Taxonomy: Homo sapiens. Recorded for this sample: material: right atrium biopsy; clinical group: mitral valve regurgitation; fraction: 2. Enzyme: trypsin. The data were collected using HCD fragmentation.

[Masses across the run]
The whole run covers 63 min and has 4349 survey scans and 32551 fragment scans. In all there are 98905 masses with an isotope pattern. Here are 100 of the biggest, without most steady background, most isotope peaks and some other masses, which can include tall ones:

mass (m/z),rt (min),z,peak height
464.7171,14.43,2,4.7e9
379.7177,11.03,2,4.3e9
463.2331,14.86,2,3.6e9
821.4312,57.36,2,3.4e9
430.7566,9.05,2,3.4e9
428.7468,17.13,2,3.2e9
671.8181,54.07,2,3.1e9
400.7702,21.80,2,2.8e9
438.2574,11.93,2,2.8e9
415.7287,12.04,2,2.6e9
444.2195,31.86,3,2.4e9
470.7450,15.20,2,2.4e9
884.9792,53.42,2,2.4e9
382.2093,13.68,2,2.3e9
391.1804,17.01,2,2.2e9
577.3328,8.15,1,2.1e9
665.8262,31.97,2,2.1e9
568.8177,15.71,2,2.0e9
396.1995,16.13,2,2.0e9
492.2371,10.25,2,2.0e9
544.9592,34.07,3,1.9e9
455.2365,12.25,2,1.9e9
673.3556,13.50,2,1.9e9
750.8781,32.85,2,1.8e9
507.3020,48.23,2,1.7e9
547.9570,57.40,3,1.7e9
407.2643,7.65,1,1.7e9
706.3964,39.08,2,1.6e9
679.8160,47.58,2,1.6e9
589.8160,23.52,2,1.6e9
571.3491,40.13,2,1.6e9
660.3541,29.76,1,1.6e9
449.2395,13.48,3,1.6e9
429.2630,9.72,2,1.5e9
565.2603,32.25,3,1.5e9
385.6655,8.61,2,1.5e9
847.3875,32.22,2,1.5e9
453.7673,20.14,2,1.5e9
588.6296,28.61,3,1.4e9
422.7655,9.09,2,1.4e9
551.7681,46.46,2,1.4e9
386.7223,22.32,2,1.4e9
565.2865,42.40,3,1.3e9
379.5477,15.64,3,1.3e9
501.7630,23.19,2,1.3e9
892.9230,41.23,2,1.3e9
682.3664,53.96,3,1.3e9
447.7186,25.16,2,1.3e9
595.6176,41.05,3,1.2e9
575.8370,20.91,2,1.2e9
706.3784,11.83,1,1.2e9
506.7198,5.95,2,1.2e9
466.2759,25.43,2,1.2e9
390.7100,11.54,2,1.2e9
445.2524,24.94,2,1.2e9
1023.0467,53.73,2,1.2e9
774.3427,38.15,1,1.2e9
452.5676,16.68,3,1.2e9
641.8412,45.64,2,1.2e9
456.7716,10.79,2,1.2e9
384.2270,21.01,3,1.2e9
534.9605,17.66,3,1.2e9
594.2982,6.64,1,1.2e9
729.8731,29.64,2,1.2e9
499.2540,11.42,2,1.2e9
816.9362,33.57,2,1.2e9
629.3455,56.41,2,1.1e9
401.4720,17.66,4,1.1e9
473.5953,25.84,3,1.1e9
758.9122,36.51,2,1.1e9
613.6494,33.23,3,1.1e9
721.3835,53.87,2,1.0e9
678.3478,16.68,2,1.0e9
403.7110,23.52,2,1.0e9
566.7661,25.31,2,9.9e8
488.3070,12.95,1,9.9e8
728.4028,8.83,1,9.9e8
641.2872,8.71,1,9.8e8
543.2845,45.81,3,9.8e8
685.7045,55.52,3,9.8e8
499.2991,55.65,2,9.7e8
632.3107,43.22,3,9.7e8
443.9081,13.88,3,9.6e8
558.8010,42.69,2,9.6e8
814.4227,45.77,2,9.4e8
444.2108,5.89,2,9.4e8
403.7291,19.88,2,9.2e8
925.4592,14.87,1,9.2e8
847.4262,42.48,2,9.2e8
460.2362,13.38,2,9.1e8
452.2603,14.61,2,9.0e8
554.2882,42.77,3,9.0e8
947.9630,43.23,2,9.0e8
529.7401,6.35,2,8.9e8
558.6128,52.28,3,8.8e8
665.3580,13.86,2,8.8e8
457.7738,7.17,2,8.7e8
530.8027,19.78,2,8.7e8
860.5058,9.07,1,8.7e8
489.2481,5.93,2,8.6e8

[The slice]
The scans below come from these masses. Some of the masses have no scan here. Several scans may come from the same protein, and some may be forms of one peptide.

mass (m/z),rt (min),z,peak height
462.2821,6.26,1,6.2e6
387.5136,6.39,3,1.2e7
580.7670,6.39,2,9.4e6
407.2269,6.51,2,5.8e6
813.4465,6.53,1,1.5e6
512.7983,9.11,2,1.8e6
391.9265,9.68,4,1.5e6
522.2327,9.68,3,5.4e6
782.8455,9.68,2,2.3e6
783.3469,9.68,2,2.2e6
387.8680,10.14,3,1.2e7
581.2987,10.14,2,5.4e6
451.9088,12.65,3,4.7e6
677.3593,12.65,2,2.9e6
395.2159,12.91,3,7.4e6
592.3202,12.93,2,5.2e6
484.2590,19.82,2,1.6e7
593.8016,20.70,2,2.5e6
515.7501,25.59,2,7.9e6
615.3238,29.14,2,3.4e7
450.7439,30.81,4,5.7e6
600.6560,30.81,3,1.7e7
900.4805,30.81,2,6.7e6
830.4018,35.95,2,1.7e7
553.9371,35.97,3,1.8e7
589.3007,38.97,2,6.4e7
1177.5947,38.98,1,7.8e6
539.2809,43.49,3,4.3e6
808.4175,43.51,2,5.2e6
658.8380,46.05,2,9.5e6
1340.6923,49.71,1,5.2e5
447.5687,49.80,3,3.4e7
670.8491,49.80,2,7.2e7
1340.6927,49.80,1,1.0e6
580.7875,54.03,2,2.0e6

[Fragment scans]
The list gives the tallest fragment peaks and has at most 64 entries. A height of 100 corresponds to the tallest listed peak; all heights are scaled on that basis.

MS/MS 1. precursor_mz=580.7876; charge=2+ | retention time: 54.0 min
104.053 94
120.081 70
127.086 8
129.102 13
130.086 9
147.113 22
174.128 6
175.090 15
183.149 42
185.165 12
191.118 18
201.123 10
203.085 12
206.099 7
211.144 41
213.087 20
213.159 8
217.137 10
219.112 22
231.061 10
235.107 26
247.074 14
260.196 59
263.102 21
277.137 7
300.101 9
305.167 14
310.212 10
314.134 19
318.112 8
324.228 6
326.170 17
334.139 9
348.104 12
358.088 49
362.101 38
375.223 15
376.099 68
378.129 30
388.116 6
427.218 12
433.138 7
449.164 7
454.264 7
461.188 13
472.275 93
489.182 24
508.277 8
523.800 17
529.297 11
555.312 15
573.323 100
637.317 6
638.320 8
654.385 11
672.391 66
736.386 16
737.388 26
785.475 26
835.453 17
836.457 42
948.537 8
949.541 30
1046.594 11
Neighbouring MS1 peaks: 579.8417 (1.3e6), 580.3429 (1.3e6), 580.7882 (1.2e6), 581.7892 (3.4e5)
Interpreted peaks: y1 = 147.11, y2 = 260.20, y3 = 375.22, y4 = 472.28, y5 = 573.32, y6 = 672.39, y7 = 785.48, b3 = 376.10, b4 = 489.18, y1-18 = 129.10, y1-17 = 130.09, y4-18 = 454.26, y5-18 = 555.31, y6-18 = 654.39, b3-18 = 358.09, a3 = 348.10, a4 = 461.19, LV-28 internal = 185.17, VT internal = 201.12, PD internal = 213.09, LV internal = 213.16, TPD internal = 314.13, PDL internal = 326.17, TPDL internal = 427.22, immonium M = 104.05
Likeliest peptide: C[Pyro-carbamidomethyl]TMLVTPDLK
ID confidence: 0.70
Lower-ranked matches: none
From: Myomesin-2 (MYOM2, P54296), if the peptide is right

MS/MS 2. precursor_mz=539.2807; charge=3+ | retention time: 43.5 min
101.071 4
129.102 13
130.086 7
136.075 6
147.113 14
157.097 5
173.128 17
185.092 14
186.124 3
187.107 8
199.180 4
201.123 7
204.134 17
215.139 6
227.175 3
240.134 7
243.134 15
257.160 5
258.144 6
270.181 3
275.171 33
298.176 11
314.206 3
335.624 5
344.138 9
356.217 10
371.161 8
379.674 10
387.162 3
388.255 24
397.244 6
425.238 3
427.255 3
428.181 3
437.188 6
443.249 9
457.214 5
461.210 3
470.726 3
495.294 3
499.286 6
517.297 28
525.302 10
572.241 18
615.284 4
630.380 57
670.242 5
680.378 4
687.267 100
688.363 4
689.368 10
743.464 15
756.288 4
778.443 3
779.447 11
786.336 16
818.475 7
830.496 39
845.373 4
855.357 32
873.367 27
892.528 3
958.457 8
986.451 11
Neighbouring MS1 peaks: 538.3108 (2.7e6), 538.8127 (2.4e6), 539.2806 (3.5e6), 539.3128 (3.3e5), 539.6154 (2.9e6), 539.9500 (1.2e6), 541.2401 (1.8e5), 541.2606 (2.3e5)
Interpreted peaks: y1 = 147.11, y2 = 204.13, y3 = 275.17, y4 = 388.26, y5 = 517.30, y6 = 630.38, y7 = 743.46, y8 = 830.50, b3 = 387.16, b5 = 572.24, b6 = 687.27, b6^2 = 344.14, b7 = 786.34, b8 = 873.37, b8^2 = 437.19, b9 = 986.45, y1-18 = 129.10, y1-17 = 130.09, y2-18 = 186.12, y2-17 = 187.11, y3-18 = 257.16, y3-17 = 258.14, y5-18 = 499.29, b6-17 = 670.24, b6-17^2 = 335.62, b8-18 = 855.36, b8-18^2 = 428.18, a8 = 845.37, a9 = 958.46, SI-28 internal = 173.13, IL-28 internal = 199.18, SI internal = 201.12, LE-28 internal = 215.14, IL internal = 227.18, LE internal = 243.13, SIL internal = 314.21, ILE internal = 356.22, LEIA internal = 427.26, SILE internal = 443.25, DRGQ internal = 457.21, immonium Q = 101.07
Likeliest peptide: DDRGQDVSILEIAGK
ID confidence: 0.99
Lower-ranked matches: none
From: Myomesin-2 (MYOM2, P54296)

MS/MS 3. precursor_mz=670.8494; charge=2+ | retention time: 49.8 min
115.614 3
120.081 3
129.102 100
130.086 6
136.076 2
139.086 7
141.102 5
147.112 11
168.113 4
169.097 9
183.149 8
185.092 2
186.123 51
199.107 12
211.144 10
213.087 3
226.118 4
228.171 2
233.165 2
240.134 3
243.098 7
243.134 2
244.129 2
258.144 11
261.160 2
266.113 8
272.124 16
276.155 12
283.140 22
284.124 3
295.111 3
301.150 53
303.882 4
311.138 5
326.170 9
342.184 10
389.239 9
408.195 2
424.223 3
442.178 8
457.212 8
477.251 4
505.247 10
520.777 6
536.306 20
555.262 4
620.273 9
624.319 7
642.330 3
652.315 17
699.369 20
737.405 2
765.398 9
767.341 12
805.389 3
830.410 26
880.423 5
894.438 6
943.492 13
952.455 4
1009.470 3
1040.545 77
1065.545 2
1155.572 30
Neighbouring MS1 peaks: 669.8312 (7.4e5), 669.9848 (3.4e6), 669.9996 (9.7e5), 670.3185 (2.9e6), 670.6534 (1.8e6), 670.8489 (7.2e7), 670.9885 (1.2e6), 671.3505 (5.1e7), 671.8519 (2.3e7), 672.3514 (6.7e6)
Interpreted peaks: y1 = 147.11, y2 = 276.16, y3 = 389.24, y4 = 536.31, y5 = 699.37, y6 = 830.41, y7 = 943.49, y8 = 1040.55, y8^2 = 520.78, y9 = 1155.57, b2 = 186.12, b3 = 301.15, b6 = 642.33, b7 = 805.39, b8 = 952.46, b9 = 1065.55, y1-18 = 129.10, y1-17 = 130.09, y2-18 = 258.14, b2-18 = 168.11, b2-17 = 169.10, b3-18 = 283.14, b3-17 = 284.12, b6-18 = 624.32, PL-28 internal = 183.15, DP-28 internal = 185.09, PL internal = 211.14, DP internal = 213.09, FI-28 internal = 233.17, IE internal = 243.13, KD internal = 244.13, FI internal = 261.16, MY internal = 295.11, YF internal = 311.14, DPL internal = 326.17, PLM internal = 342.18, LMY internal = 408.20, YFI internal = 424.22, MYF internal = 442.18, DPLM internal = 457.21, PLMY internal = 505.25, LMYF internal = 555.26, PLMYF internal = 652.32, PLMYFI internal = 765.40, immonium F = 120.08, immonium Y = 136.08
Likeliest peptide: GKDPLMYFIEK
ID confidence: 0.99
Lower-ranked matches: none
From: Myomesin-2 (MYOM2, P54296)

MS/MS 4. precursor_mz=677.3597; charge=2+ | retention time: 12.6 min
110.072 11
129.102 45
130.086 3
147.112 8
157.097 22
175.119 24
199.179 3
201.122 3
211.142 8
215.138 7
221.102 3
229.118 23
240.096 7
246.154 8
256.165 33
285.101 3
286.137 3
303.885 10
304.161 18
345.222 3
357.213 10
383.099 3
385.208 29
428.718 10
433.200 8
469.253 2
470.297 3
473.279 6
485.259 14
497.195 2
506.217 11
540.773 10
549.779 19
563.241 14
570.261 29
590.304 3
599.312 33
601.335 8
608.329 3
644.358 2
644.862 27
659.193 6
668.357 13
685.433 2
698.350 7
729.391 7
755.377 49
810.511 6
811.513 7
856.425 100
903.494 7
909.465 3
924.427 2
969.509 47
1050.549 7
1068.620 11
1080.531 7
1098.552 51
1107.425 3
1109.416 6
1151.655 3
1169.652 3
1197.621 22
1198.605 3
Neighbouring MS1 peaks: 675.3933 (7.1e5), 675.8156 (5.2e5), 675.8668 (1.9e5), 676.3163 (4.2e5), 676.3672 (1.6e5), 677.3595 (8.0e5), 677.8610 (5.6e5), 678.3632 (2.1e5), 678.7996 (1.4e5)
Interpreted peaks: y1 = 175.12, y2 = 304.16, y3 = 433.20, y4 = 570.26, y5 = 698.35, y6 = 755.38, y7 = 856.43, y7^2 = 428.72, y8 = 969.51, y8^2 = 485.26, y9 = 1098.55, y9^2 = 549.78, y10 = 1197.62, y10^2 = 599.31, b2 = 157.10, b3 = 256.17, b4 = 385.21, b10 = 1050.55, b11^2 = 590.30, y9-18 = 1080.53, y9-18^2 = 540.77, a2 = 129.10, a4 = 357.21, precursor-18^2 = 668.36, VE-28 internal = 201.12, IT internal = 215.14, VE internal = 229.12, immonium H = 110.07
Likeliest peptide: GVVEITGKHEER
ID confidence: 0.99
Lower-ranked matches: none
From: Heat shock protein beta-1 (HSPB1, P04792)

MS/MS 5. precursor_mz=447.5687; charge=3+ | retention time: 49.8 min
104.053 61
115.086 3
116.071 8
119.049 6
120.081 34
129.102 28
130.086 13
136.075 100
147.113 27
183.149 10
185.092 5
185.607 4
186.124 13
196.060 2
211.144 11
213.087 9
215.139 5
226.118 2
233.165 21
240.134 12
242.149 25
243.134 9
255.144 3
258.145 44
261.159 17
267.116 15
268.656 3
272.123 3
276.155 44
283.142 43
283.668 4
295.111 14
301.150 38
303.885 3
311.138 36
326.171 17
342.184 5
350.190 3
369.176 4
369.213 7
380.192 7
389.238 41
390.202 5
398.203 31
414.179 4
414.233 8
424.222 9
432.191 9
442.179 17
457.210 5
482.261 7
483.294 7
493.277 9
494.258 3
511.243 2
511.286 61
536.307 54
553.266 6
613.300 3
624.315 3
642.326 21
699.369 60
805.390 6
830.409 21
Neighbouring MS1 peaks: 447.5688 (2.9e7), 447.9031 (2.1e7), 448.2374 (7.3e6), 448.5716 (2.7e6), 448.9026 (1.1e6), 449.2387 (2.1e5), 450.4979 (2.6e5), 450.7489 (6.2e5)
The same neutral mass as scan 3, at another charge and at about the same time. Recurring here: scan 3's b6, b7, y1, y2, y3, y4, y5 and y6.
Interpreted peaks: y1 = 147.11, y2 = 276.16, y3 = 389.24, y4 = 536.31, y4^2 = 268.66, y5 = 699.37, y5^2 = 350.19, y6 = 830.41, b2 = 186.12, b3 = 301.15, b4 = 398.20, b5 = 511.29, b6 = 642.33, b7 = 805.39, y1-18 = 129.10, y1-17 = 130.09, y2-18 = 258.15, b3-18 = 283.14, b4-18 = 380.19, b5-18 = 493.28, b5-17 = 494.26, b6-18 = 624.32, a5 = 483.29, PL-28 internal = 183.15, DP-28 internal = 185.09, PL internal = 211.14, DP internal = 213.09, IE-28 internal = 215.14, FI-28 internal = 233.17, IE internal = 243.13, FI internal = 261.16, MY-28 internal = 267.12, MY internal = 295.11, YF internal = 311.14, DPL internal = 326.17, PLM internal = 342.18, FIE internal = 390.20, YFI internal = 424.22, MYF internal = 442.18, DPLM internal = 457.21, YFIE internal = 553.27, immonium M = 104.05, immonium F = 120.08, immonium Y = 136.08
Likeliest peptide: GKDPLMYFIEK
ID confidence: 0.99
Lower-ranked matches: none
From: Myomesin-2 (MYOM2, P54296)

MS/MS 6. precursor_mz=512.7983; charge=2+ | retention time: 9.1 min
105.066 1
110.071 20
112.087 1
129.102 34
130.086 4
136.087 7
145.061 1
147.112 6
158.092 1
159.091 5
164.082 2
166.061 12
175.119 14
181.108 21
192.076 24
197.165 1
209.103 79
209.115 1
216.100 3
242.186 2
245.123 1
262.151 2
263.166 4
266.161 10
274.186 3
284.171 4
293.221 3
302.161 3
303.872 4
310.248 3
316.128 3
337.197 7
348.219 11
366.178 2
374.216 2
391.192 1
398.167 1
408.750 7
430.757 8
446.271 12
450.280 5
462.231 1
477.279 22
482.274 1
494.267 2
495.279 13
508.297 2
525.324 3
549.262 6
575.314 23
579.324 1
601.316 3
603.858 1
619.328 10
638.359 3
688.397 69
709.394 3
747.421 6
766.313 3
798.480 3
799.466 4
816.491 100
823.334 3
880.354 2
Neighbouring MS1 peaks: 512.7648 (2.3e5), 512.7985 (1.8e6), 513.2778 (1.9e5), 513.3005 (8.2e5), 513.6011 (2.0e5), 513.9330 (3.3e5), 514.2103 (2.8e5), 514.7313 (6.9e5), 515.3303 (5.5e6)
Interpreted peaks: y1 = 175.12, y2 = 262.15, y4 = 446.27, y5 = 575.31, y6 = 688.40, y7 = 816.49, y7^2 = 408.75, y8^2 = 477.28, b2 = 209.10, b3 = 337.20, b4 = 450.28, b5 = 579.32, y1-17 = 158.09, y2-17 = 245.12, y7-18 = 798.48, y7-17 = 799.47, a2 = 181.11, KL internal = 242.19, HK internal = 266.16, immonium H = 110.07, immonium R-17 = 112.09
Likeliest peptide: AHKLEAISR
ID confidence: 0.99
Lower-ranked matches: none
From: Cyclin-Y (CCNY, Q8ND76)

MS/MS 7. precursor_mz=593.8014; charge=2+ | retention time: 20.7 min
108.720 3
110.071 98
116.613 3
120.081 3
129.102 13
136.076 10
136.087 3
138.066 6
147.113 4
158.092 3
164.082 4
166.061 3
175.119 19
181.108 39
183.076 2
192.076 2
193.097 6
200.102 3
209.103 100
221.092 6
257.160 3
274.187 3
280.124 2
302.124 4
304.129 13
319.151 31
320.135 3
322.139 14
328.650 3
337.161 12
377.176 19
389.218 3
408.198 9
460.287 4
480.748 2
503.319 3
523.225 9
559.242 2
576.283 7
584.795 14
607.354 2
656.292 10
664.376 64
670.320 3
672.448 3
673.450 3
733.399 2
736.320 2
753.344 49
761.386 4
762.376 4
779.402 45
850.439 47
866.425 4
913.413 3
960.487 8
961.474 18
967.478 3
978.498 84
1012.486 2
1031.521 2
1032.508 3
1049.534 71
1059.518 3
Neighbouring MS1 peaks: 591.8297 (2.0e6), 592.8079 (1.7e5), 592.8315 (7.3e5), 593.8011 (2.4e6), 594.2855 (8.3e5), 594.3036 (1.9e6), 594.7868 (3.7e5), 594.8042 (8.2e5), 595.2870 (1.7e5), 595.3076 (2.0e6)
Interpreted peaks: y1 = 175.12, y2 = 274.19, y4 = 460.29, y5 = 607.35, y6 = 664.38, y7 = 779.40, y8 = 850.44, y9 = 978.50, y10 = 1049.53, b2 = 209.10, b3 = 337.16, b4 = 408.20, b5 = 523.23, b9 = 913.41, b10 = 1012.49, y1-17 = 158.09, y2-17 = 257.16, y7-18 = 761.39, y7-17 = 762.38, y9-18 = 960.49, y9-17 = 961.47, y9-18^2 = 480.75, y10-18 = 1031.52, y10-17 = 1032.51, b3-18 = 319.15, b3-17 = 320.14, a2 = 181.11, precursor-18^2 = 584.80, AQ internal = 200.10, immonium H = 110.07, immonium F = 120.08
Likeliest peptide: HAQAN[Deamidated]GFSVVR
ID confidence: 0.99
Lower-ranked matches: none
From: Methionine aminopeptidase 1 (METAP1, P53582)

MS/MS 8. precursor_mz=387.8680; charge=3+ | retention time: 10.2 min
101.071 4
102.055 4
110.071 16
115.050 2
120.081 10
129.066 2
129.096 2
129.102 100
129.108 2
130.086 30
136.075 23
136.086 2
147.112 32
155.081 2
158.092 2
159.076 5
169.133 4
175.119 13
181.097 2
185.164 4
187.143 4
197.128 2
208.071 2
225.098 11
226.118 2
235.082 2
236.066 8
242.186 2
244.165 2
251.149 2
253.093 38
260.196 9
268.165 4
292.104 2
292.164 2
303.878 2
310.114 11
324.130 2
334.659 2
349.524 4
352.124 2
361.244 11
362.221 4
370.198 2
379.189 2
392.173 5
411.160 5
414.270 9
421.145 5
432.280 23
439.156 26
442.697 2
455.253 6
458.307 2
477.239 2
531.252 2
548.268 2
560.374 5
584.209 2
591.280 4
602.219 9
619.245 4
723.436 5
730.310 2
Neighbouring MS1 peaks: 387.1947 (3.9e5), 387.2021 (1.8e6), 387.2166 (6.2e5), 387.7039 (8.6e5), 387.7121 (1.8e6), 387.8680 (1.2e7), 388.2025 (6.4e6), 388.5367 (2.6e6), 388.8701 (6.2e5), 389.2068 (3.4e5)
Interpreted peaks: y1 = 147.11, y2 = 260.20, y3 = 361.24, y4 = 432.28, y5 = 560.37, y6 = 723.44, y6^2 = 362.22, y8^2 = 455.25, y9^3 = 349.52, b2 = 253.09, b3 = 310.11, b4 = 439.16, b5 = 602.22, b6 = 730.31, y1-18 = 129.10, y1-17 = 130.09, y2-18 = 242.19, y4-18 = 414.27, b2-18 = 235.08, b3-18 = 292.10, b4-18 = 421.15, b5-18 = 584.21, b7-18^2 = 392.17, b8-18^2 = 442.70, a2 = 225.10, a4 = 411.16, YK internal = 292.16, HGE internal = 324.13, immonium E = 102.06, immonium H = 110.07, immonium Y = 136.08
Likeliest peptide: DHGEYKATLK
ID confidence: 0.99
Lower-ranked matches: none
From: Myomesin-2 (MYOM2, P54296)

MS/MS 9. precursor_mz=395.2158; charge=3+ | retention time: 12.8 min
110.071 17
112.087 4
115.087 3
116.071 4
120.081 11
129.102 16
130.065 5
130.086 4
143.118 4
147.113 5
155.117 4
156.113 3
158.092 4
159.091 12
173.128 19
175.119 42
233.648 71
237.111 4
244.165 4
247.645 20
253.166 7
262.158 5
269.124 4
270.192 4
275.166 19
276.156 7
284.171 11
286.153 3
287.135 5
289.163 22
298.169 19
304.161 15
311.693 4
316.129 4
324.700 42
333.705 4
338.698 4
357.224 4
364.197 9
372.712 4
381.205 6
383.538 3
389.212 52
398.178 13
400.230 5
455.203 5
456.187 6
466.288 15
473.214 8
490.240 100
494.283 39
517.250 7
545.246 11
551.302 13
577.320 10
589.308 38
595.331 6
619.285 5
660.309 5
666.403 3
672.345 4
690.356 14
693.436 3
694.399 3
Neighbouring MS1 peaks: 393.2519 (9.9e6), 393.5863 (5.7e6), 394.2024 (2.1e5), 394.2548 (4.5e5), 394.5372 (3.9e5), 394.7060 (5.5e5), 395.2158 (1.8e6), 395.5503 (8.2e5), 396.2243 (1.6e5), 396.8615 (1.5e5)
Interpreted peaks: y1 = 175.12, y2 = 304.16, y3 = 490.24, y4 = 589.31, y5 = 690.36, b2 = 270.19, b3 = 357.22, b4 = 494.28, b4^2 = 247.65, b5 = 595.33, b5^2 = 298.17, b6 = 694.40, y1-17 = 158.09, y2-18 = 286.15, y2-17 = 287.14, y3-17 = 473.21, y3-17^2 = 237.11, y5-18 = 672.35, b2-17 = 253.17, b5-18 = 577.32, b5-18^2 = 289.16, b6-18^2 = 338.70, a4 = 466.29, a6 = 666.40, precursor-18^3 = 389.21, WE internal = 316.13, immonium H = 110.07, immonium R-17 = 112.09, immonium W = 159.09
Likeliest peptide: LRSHTVWER
ID confidence: 0.99
Lower-ranked matches: none
From: Myomesin-2 (MYOM2, P54296)

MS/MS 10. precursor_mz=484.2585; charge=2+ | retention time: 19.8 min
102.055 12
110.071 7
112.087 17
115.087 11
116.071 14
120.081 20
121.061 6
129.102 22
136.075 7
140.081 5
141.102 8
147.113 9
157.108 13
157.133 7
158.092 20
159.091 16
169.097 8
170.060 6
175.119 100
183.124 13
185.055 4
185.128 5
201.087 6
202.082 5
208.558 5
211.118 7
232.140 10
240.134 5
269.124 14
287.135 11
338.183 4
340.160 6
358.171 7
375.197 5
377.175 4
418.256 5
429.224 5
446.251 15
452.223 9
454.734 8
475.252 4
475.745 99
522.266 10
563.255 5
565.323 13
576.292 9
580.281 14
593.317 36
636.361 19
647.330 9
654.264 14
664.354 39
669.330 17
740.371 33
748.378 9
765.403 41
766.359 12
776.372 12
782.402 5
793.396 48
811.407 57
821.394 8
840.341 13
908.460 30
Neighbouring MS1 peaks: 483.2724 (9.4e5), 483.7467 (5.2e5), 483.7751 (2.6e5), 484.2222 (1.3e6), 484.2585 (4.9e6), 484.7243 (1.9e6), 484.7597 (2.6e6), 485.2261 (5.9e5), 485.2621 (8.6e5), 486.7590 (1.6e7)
Interpreted peaks: y1 = 175.12, y3 = 375.20, y4 = 522.27, y5 = 669.33, y6 = 740.37, y7 = 811.41, b4 = 446.25, b5 = 593.32, b6 = 664.35, b7 = 793.40, y1-18 = 157.11, y1-17 = 158.09, y2-17 = 287.14, y3-17 = 358.17, b2-17 = 211.12, b4-17 = 429.22, b5-17 = 576.29, b6-17 = 647.33, b7-17 = 776.37, a4 = 418.26, a5 = 565.32, a6 = 636.36, a7 = 765.40, precursor-18^2 = 475.25, precursor-17^2 = 475.75, AE internal = 201.09, immonium E = 102.06, immonium R-17 = 112.09, immonium F = 120.08
Likeliest peptide: RAAFFAER
ID confidence: 0.99
Lower-ranked matches: none
From: Lipopolysaccharide-responsive and beige-like anchor protein (LRBA, P50851)

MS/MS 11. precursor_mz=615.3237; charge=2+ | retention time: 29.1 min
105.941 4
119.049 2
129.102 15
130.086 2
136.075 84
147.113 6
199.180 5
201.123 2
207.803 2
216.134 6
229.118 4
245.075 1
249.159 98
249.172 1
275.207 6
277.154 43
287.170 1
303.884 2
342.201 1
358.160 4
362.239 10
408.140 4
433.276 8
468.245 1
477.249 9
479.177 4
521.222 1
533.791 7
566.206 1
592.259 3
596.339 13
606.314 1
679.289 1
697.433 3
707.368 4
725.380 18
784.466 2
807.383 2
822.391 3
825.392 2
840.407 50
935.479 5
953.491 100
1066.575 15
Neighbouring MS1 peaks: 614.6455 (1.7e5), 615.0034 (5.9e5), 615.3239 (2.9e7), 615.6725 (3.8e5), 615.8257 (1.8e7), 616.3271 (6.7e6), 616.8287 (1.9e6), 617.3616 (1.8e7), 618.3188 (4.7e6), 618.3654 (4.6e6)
Interpreted peaks: y1 = 147.11, y2 = 275.21, y3 = 362.24, y4 = 433.28, y5 = 596.34, y6 = 725.38, y7 = 840.41, y8 = 953.49, y8^2 = 477.25, y9 = 1066.58, y9^2 = 533.79, b2 = 277.15, y1-18 = 129.10, y1-17 = 130.09, y6-18 = 707.37, y7-18 = 822.39, y8-18 = 935.48, y8-18^2 = 468.25, a2 = 249.16, precursor-18^2 = 606.31, LD-28 internal = 201.12, SK internal = 216.13, LD internal = 229.12, DE internal = 245.08, ASK internal = 287.17, LLD internal = 342.20, LDE internal = 358.16, DEY internal = 408.14, DEYA internal = 479.18, LDEY internal = 521.22, immonium Y = 136.08
Likeliest peptide: YLLDEYASKK
ID confidence: 0.99
Lower-ranked matches: none
From: Myomesin-2 (MYOM2, P54296)

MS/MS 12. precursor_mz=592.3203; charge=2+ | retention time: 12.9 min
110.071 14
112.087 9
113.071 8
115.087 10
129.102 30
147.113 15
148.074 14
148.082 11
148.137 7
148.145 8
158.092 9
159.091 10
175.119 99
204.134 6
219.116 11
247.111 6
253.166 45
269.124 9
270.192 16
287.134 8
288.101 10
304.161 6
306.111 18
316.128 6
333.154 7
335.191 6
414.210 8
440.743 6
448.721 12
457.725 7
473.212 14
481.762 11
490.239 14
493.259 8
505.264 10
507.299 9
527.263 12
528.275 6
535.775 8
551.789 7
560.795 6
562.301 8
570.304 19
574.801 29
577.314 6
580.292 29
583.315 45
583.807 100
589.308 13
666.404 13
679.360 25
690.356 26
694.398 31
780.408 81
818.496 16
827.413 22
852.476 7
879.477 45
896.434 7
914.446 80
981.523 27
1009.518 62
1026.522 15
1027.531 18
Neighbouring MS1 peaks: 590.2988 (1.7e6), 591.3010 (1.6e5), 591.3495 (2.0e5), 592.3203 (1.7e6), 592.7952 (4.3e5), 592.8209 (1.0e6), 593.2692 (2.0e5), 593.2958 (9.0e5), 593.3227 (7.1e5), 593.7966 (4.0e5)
The same neutral mass as scan 9, at another charge and at about the same time. The peaks in common include that scan's b2, b6, y1, y2, y3, y4 and y5.
Interpreted peaks: y1 = 175.12, y2 = 304.16, y3 = 490.24, y4 = 589.31, y5 = 690.36, y6 = 827.41, y6^2 = 414.21, y7 = 914.45, y7^2 = 457.73, y8^2 = 535.78, b2 = 270.19, b6 = 694.40, b7^2 = 440.74, b8 = 1009.52, b8^2 = 505.26, y1-17 = 158.09, y2-17 = 287.13, y3-17 = 473.21, y7-18 = 896.43, y7-18^2 = 448.72, y8-17^2 = 527.26, b2-17 = 253.17, b5-18 = 577.31, a6 = 666.40, a8 = 981.52, precursor-18^2 = 583.32, precursor-17^2 = 583.81, WE internal = 316.13, immonium H = 110.07, immonium R-17 = 112.09, immonium W = 159.09
Likeliest peptide: LRSHTVWER
ID confidence: 0.99
Lower-ranked matches: none
From: Myomesin-2 (MYOM2, P54296)

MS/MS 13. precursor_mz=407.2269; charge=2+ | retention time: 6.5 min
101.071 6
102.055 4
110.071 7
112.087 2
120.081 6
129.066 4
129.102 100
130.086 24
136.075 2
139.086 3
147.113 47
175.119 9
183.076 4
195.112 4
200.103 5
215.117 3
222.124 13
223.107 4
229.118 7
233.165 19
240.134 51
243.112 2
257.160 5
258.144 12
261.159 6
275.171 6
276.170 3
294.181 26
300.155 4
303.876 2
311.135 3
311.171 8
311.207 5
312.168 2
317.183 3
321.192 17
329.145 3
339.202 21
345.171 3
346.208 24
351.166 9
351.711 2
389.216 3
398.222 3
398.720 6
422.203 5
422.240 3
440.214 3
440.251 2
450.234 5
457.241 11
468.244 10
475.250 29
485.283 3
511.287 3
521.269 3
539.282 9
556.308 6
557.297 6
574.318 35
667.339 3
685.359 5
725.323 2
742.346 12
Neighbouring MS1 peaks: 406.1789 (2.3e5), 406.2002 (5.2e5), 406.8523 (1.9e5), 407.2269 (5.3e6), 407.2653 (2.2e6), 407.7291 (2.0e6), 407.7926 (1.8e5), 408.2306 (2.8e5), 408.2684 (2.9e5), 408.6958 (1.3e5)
Interpreted peaks: y1 = 147.11, y2 = 275.17, y3 = 346.21, y4 = 475.25, y5 = 574.32, y6^2 = 351.71, b2 = 240.13, b3 = 339.20, b4 = 468.24, b5 = 539.28, b6 = 667.34, y1-18 = 129.10, y1-17 = 130.09, y2-18 = 257.16, y2-17 = 258.14, y4-18 = 457.24, y5-18 = 556.31, y5-17 = 557.30, b2-18 = 222.12, b2-17 = 223.11, b3-18 = 321.19, b4-18 = 450.23, b5-18 = 521.27, a3 = 311.21, a4 = 440.25, a5 = 511.29, precursor-18^2 = 398.22, AQ internal = 200.10, VE internal = 229.12, VEA internal = 300.16, EAQ-18 internal = 311.14, EAQ internal = 329.15, immonium Q = 101.07, immonium E = 102.06
Likeliest peptide: [Gln->pyro-Glu]-QKVEAQK
ID confidence: 0.99
Lower-ranked matches: none
From: Outer mitochondrial transmembrane helix translocase (ATAD1, Q8NBU5)

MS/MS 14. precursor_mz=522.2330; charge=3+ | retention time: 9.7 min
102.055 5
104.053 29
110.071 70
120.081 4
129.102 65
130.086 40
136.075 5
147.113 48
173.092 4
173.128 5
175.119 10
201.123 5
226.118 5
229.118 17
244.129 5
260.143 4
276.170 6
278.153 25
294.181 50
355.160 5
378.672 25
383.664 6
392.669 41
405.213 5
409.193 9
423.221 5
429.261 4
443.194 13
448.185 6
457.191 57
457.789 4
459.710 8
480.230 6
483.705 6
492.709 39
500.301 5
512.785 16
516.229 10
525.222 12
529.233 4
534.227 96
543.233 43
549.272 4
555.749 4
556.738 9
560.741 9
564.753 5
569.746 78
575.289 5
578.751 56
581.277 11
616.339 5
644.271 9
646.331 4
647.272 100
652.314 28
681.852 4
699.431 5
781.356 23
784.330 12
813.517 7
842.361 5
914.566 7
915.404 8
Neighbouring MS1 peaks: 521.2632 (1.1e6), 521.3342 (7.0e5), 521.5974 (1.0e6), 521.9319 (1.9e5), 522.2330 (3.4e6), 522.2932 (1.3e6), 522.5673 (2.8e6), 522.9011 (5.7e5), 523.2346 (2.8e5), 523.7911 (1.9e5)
Interpreted peaks: y1 = 147.11, y2 = 278.15, y3 = 409.19, y4 = 480.23, y5 = 581.28, y6 = 652.31, y7 = 781.36, y8^2 = 459.71, y10^2 = 560.74, b6 = 647.27, b7 = 784.33, b7^2 = 392.67, b8^2 = 457.19, b9^2 = 492.71, b10^2 = 543.23, b11^2 = 578.75, b12^2 = 644.27, y1-18 = 129.10, y1-17 = 130.09, y2-18 = 260.14, b7-18^2 = 383.66, b8-18^2 = 448.19, b9-18^2 = 483.71, b10-18^2 = 534.23, b11-18^2 = 569.75, precursor-18^3 = 516.23, AT internal = 173.09, ATA-18 internal = 226.12, ATA internal = 244.13, immonium E = 102.06, immonium M = 104.05, immonium H = 110.07
Likeliest peptide: NRSSSDHEATAMMK
ID confidence: 0.99
Lower-ranked matches: none
From: Outer mitochondrial transmembrane helix translocase (ATAD1, Q8NBU5)

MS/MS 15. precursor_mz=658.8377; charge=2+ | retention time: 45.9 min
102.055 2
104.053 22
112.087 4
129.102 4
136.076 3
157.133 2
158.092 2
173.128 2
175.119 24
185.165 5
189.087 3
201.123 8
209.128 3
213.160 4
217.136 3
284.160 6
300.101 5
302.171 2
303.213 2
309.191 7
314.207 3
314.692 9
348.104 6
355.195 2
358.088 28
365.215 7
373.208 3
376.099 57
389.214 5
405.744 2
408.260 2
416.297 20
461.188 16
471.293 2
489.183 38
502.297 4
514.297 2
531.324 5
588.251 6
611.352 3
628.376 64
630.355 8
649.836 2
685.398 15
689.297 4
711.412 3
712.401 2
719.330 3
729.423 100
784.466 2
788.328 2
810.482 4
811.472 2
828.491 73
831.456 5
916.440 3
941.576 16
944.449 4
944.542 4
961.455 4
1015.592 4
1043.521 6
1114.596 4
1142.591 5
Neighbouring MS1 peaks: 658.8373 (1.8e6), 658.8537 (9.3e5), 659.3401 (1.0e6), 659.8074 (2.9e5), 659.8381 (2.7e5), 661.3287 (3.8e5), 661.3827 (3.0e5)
Interpreted peaks: y1 = 175.12, y2 = 303.21, y3 = 416.30, y4 = 531.32, y5 = 628.38, y5^2 = 314.69, y6 = 729.42, y6^2 = 365.22, y7 = 828.49, y8 = 941.58, y8^2 = 471.29, b3 = 376.10, b4 = 489.18, b5 = 588.25, b6 = 689.30, y1-17 = 158.09, y4-17 = 514.30, y5-17 = 611.35, y6-18 = 711.41, y6-17 = 712.40, y7-18 = 810.48, y7-17 = 811.47, y7-18^2 = 405.74, b3-18 = 358.09, a3 = 348.10, a4 = 461.19, precursor-18^2 = 649.84, VT-28 internal = 173.13, LV-28 internal = 185.17, VT internal = 201.12, LV internal = 213.16, LVT internal = 314.21, immonium M = 104.05, immonium R-17 = 112.09
Likeliest peptide: C[Pyro-carbamidomethyl]TMLVTPDLKR
ID confidence: 0.70
Lower-ranked matches: none
From: Myomesin-2 (MYOM2, P54296), if the peptide is right

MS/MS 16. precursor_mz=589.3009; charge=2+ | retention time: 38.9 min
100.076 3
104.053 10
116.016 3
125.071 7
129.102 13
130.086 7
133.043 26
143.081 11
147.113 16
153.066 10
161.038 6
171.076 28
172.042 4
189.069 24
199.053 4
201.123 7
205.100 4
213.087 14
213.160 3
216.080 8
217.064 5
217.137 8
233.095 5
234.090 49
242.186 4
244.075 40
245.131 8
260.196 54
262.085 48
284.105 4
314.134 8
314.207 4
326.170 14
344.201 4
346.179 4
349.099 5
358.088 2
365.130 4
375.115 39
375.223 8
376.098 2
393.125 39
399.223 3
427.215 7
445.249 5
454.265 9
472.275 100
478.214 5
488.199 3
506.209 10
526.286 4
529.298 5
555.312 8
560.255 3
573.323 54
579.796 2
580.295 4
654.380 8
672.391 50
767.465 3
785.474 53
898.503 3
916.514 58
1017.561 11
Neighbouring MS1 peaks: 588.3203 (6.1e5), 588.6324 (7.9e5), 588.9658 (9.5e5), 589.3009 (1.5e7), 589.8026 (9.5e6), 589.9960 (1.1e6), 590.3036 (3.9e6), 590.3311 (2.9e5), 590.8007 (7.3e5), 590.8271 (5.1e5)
Interpreted peaks: y1 = 147.11, y2 = 260.20, y3 = 375.22, y4 = 472.28, y5 = 573.32, y6 = 672.39, y7 = 785.47, y8 = 916.51, y9 = 1017.56, b2 = 262.09, b3 = 393.13, b4 = 506.21, y1-18 = 129.10, y1-17 = 130.09, y2-18 = 242.19, y4-18 = 454.27, y5-18 = 555.31, y6-18 = 654.38, y7-18 = 767.47, y8-18 = 898.50, b2-18 = 244.08, b3-18 = 375.12, b4-18 = 488.20, a1 = 133.04, a2 = 234.09, a3 = 365.13, a4 = 478.21, precursor-18^2 = 580.30, VT internal = 201.12, TM-28 internal = 205.10, PD internal = 213.09, LV internal = 213.16, ML-28 internal = 217.14, TM internal = 233.10, ML internal = 245.13, TPD internal = 314.13, LVT internal = 314.21, PDL internal = 326.17, MLV internal = 344.20, TML internal = 346.18, TPDL internal = 427.22, TMLV internal = 445.25, immonium M = 104.05
Likeliest peptide: C[Carbamidomethyl]TMLVTPDLK
ID confidence: 0.99
Lower-ranked matches: none
From: Myomesin-2 (MYOM2, P54296)

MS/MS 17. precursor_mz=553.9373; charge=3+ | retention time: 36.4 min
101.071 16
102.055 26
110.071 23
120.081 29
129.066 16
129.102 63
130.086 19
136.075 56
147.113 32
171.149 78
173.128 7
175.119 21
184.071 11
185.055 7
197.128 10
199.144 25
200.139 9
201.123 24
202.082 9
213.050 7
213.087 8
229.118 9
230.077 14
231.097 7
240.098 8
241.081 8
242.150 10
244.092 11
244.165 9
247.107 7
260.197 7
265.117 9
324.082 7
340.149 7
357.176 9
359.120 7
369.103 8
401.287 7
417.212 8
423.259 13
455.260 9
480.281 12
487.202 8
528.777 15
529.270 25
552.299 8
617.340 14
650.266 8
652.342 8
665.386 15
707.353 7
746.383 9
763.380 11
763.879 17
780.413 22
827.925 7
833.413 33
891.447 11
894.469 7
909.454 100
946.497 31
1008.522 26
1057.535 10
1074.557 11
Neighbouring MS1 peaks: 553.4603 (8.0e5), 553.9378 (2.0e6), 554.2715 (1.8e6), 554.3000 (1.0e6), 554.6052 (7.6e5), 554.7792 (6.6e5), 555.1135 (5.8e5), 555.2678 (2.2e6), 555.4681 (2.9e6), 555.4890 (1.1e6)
Interpreted peaks: y1 = 147.11, y4 = 480.28, y5 = 617.34, y6 = 746.38, y7 = 833.41, y7^2 = 417.21, y8 = 946.50, y9 = 1074.56, b2 = 230.08, y1-18 = 129.10, y1-17 = 130.09, y9-17 = 1057.54, y9-18^2 = 528.78, y9-17^2 = 529.27, y12-17^2 = 707.35, b2-17 = 213.05, a2 = 202.08, QDI internal = 357.18, DQD internal = 359.12, immonium Q = 101.07, immonium E = 102.06, immonium H = 110.07, immonium F = 120.08
Likeliest peptide: NDQDIQLSEHFSVK
ID confidence: 0.99
Lower-ranked matches: none
From: Myomesin-2 (MYOM2, P54296)
Probably mixed in: VVEDIEYLK, charge 2, m/z 554.30; its peaks: b2 = 199.14, y2 = 260.20, y3 = 423.26, y4 = 552.30, y5 = 665.39, y6 = 780.41, y7 = 909.45, y8 = 1008.52

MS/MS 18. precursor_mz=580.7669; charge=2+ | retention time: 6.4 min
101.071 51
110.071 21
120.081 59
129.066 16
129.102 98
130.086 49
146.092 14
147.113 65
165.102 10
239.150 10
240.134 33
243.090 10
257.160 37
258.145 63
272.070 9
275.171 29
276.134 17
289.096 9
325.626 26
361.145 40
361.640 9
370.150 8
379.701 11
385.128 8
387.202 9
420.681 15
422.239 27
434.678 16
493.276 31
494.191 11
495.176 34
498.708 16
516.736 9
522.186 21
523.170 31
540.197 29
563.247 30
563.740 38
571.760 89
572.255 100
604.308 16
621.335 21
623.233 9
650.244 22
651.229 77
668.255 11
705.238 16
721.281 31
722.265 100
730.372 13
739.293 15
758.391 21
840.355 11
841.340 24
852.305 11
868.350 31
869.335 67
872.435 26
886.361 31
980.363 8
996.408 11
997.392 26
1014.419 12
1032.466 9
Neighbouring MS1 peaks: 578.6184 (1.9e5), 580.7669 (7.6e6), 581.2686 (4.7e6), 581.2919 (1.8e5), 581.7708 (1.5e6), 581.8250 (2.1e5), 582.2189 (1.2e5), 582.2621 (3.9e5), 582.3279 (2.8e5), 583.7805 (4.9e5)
Interpreted peaks: y1 = 147.11, y2 = 275.17, y3 = 422.24, y4 = 493.28, y5 = 621.34, y6 = 758.39, y6^2 = 379.70, y7 = 872.44, y8 = 1032.47, y8^2 = 516.74, b2 = 289.10, b4 = 540.20, b5 = 668.26, b6 = 739.29, b6^2 = 370.15, b7 = 886.36, b8 = 1014.42, y1-18 = 129.10, y1-17 = 130.09, y2-18 = 257.16, y2-17 = 258.15, y5-17 = 604.31, b2-17 = 272.07, b3-18 = 385.13, b4-18 = 522.19, b4-17 = 523.17, b5-18 = 650.24, b5-17 = 651.23, b5-18^2 = 325.63, b6-18 = 721.28, b6-17 = 722.27, b6-18^2 = 361.15, b6-17^2 = 361.64, b7-18 = 868.35, b7-17 = 869.34, b7-18^2 = 434.68, b8-18 = 996.41, b8-17 = 997.39, b8-18^2 = 498.71, a1 = 101.07, precursor-18^2 = 571.76, precursor-17^2 = 572.26, FQ internal = 276.13, immonium H = 110.07, immonium F = 120.08
Likeliest peptide: QC[Carbamidomethyl]NHQAFQK
ID confidence: 0.99
Lower-ranked matches: none
From: ATP-dependent (S)-NAD(P)H-hydrate dehydratase (NAXD, Q8IW45)

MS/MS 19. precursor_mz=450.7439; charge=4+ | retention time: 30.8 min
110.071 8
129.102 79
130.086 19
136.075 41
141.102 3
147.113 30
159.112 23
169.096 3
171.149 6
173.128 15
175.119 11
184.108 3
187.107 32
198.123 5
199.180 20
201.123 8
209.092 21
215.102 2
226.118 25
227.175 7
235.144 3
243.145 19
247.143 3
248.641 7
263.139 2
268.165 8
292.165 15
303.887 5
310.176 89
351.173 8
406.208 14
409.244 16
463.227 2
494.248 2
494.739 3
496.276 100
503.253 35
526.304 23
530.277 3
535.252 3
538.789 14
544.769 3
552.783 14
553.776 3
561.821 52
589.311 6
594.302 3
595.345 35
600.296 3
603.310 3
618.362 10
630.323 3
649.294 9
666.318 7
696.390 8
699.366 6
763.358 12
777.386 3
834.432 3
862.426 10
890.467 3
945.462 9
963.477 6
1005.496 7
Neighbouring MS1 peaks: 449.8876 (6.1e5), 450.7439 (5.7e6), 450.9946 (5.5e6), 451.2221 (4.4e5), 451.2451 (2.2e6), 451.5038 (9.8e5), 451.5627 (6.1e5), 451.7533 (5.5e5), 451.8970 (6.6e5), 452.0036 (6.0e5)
Interpreted peaks: y1 = 147.11, y2 = 310.18, y3 = 409.24, y4 = 496.28, y4^2 = 248.64, y5 = 595.35, y6 = 696.39, b2 = 243.15, b3 = 406.21, b4 = 463.23, b6 = 649.29, b7 = 777.39, b8 = 890.47, b9 = 1005.50, b9^2 = 503.25, b10^2 = 552.78, b11^2 = 603.31, y1-18 = 129.10, y1-17 = 130.09, y2-18 = 292.17, b2-17 = 226.12, b9-18^2 = 494.25, b9-17^2 = 494.74, b11-18^2 = 594.30, VS-28 internal = 159.11, VS-18 internal = 169.10, VT-28 internal = 173.13, VS internal = 187.11, VT internal = 201.12, DV internal = 215.10, VY-28 internal = 235.14, VY internal = 263.14, immonium Y = 136.08
Likeliest peptide: NKYGGEKIDVTVSVYK
ID confidence: 0.99
Lower-ranked matches: none
From: Myomesin-2 (MYOM2, P54296)

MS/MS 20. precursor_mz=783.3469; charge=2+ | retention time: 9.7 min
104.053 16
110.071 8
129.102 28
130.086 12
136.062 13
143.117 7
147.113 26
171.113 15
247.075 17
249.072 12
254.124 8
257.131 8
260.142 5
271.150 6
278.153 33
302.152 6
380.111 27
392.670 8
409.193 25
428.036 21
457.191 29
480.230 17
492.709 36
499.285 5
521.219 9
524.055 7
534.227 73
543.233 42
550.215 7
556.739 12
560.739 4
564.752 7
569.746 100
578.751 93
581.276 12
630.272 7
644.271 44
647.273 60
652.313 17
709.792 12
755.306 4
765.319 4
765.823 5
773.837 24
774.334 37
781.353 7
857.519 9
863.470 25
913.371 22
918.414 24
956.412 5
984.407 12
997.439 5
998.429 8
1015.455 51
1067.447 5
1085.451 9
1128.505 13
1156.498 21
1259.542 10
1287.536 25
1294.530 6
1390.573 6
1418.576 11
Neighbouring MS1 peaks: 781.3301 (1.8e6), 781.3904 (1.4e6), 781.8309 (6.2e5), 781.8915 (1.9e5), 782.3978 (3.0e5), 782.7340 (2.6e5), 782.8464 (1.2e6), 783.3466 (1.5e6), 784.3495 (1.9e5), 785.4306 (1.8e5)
Interpreted peaks: y1 = 147.11, y2 = 278.15, y3 = 409.19, y4 = 480.23, y5 = 581.28, y6 = 652.31, y7 = 781.35, y8 = 918.41, y10^2 = 560.74, y12 = 1294.53, b2 = 271.15, b6 = 647.27, b7^2 = 392.67, b8 = 913.37, b8^2 = 457.19, b9 = 984.41, b9^2 = 492.71, b10 = 1085.45, b10^2 = 543.23, b11 = 1156.50, b11^2 = 578.75, b12 = 1287.54, b12^2 = 644.27, b13 = 1418.58, b13^2 = 709.79, y1-18 = 129.10, y1-17 = 130.09, y2-18 = 260.14, b2-17 = 254.12, b10-18 = 1067.45, b10-18^2 = 534.23, b11-18^2 = 569.75, a9 = 956.41, a11 = 1128.51, a12 = 1259.54, a13 = 1390.57, precursor-18^2 = 773.84, precursor-17^2 = 774.33, immonium M = 104.05, immonium H = 110.07
Likeliest peptide: NRSSSDHEATAMMK picked at isotope +1
ID confidence: 0.99
Lower-ranked matches: none
From: Outer mitochondrial transmembrane helix translocase (ATAD1, Q8NBU5)

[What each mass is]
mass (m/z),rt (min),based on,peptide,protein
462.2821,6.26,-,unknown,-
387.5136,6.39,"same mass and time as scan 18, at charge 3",QC[Carbamidomethyl]NHQAFQK,NAXD
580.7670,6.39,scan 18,QC[Carbamidomethyl]NHQAFQK,NAXD
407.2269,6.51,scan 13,[Gln->pyro-Glu]-QKVEAQK,ATAD1
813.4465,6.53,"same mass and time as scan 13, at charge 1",[Gln->pyro-Glu]-QKVEAQK,ATAD1
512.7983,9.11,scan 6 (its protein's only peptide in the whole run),AHKLEAISR,CCNY (rests on one peptide)
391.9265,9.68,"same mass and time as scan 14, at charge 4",NRSSSDHEATAMMK,ATAD1
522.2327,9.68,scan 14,NRSSSDHEATAMMK,ATAD1
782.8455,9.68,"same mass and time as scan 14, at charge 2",NRSSSDHEATAMMK,ATAD1
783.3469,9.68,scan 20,NRSSSDHEATAMMK picked at isotope +1,ATAD1
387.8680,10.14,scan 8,DHGEYKATLK,MYOM2
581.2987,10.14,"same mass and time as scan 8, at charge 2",DHGEYKATLK,MYOM2
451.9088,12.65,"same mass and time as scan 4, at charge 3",GVVEITGKHEER,HSPB1
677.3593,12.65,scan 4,GVVEITGKHEER,HSPB1
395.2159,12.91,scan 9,LRSHTVWER,MYOM2
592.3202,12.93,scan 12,LRSHTVWER,MYOM2
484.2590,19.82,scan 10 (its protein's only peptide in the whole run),RAAFFAER,LRBA (rests on one peptide)
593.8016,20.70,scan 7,HAQAN[Deamidated]GFSVVR,METAP1
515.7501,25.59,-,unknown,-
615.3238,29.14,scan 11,YLLDEYASKK,MYOM2
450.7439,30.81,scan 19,NKYGGEKIDVTVSVYK,MYOM2
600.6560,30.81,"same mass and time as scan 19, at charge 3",NKYGGEKIDVTVSVYK,MYOM2
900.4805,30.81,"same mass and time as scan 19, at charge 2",NKYGGEKIDVTVSVYK,MYOM2
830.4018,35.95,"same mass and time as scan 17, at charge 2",NDQDIQLSEHFSVK,MYOM2
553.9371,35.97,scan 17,NDQDIQLSEHFSVK,MYOM2
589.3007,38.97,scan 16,C[Carbamidomethyl]TMLVTPDLK,MYOM2
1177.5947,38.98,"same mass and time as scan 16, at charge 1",C[Carbamidomethyl]TMLVTPDLK,MYOM2
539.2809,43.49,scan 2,DDRGQDVSILEIAGK,MYOM2
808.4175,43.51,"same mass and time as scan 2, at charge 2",DDRGQDVSILEIAGK,MYOM2
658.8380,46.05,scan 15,C[Pyro-carbamidomethyl]TMLVTPDLKR (uncertain),"MYOM2, if the peptide is right"
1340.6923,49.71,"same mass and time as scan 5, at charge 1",GKDPLMYFIEK,MYOM2
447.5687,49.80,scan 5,GKDPLMYFIEK,MYOM2
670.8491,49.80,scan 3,GKDPLMYFIEK,MYOM2
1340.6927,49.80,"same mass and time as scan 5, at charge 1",GKDPLMYFIEK,MYOM2
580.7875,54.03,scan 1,C[Pyro-carbamidomethyl]TMLVTPDLK (uncertain),"MYOM2, if the peptide is right"

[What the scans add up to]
- Scans 2, 3, 5, 8, 9, 11, 12, 16, 17 and 19: 8 peptides of Myomesin-2 (MYOM2, P54296). These scans cover residues 27-36, 160-168, 299-308, 538-548, 1194-1218, 1381-1394 and 1422-1437 of its 1465 residues. Scans 1 and 15 may belong here too.
- Scans 13, 14 and 20: 2 peptides of Outer mitochondrial transmembrane helix translocase (ATAD1, Q8NBU5). These scans cover residues 47-53 and 200-213 of its 361 residues.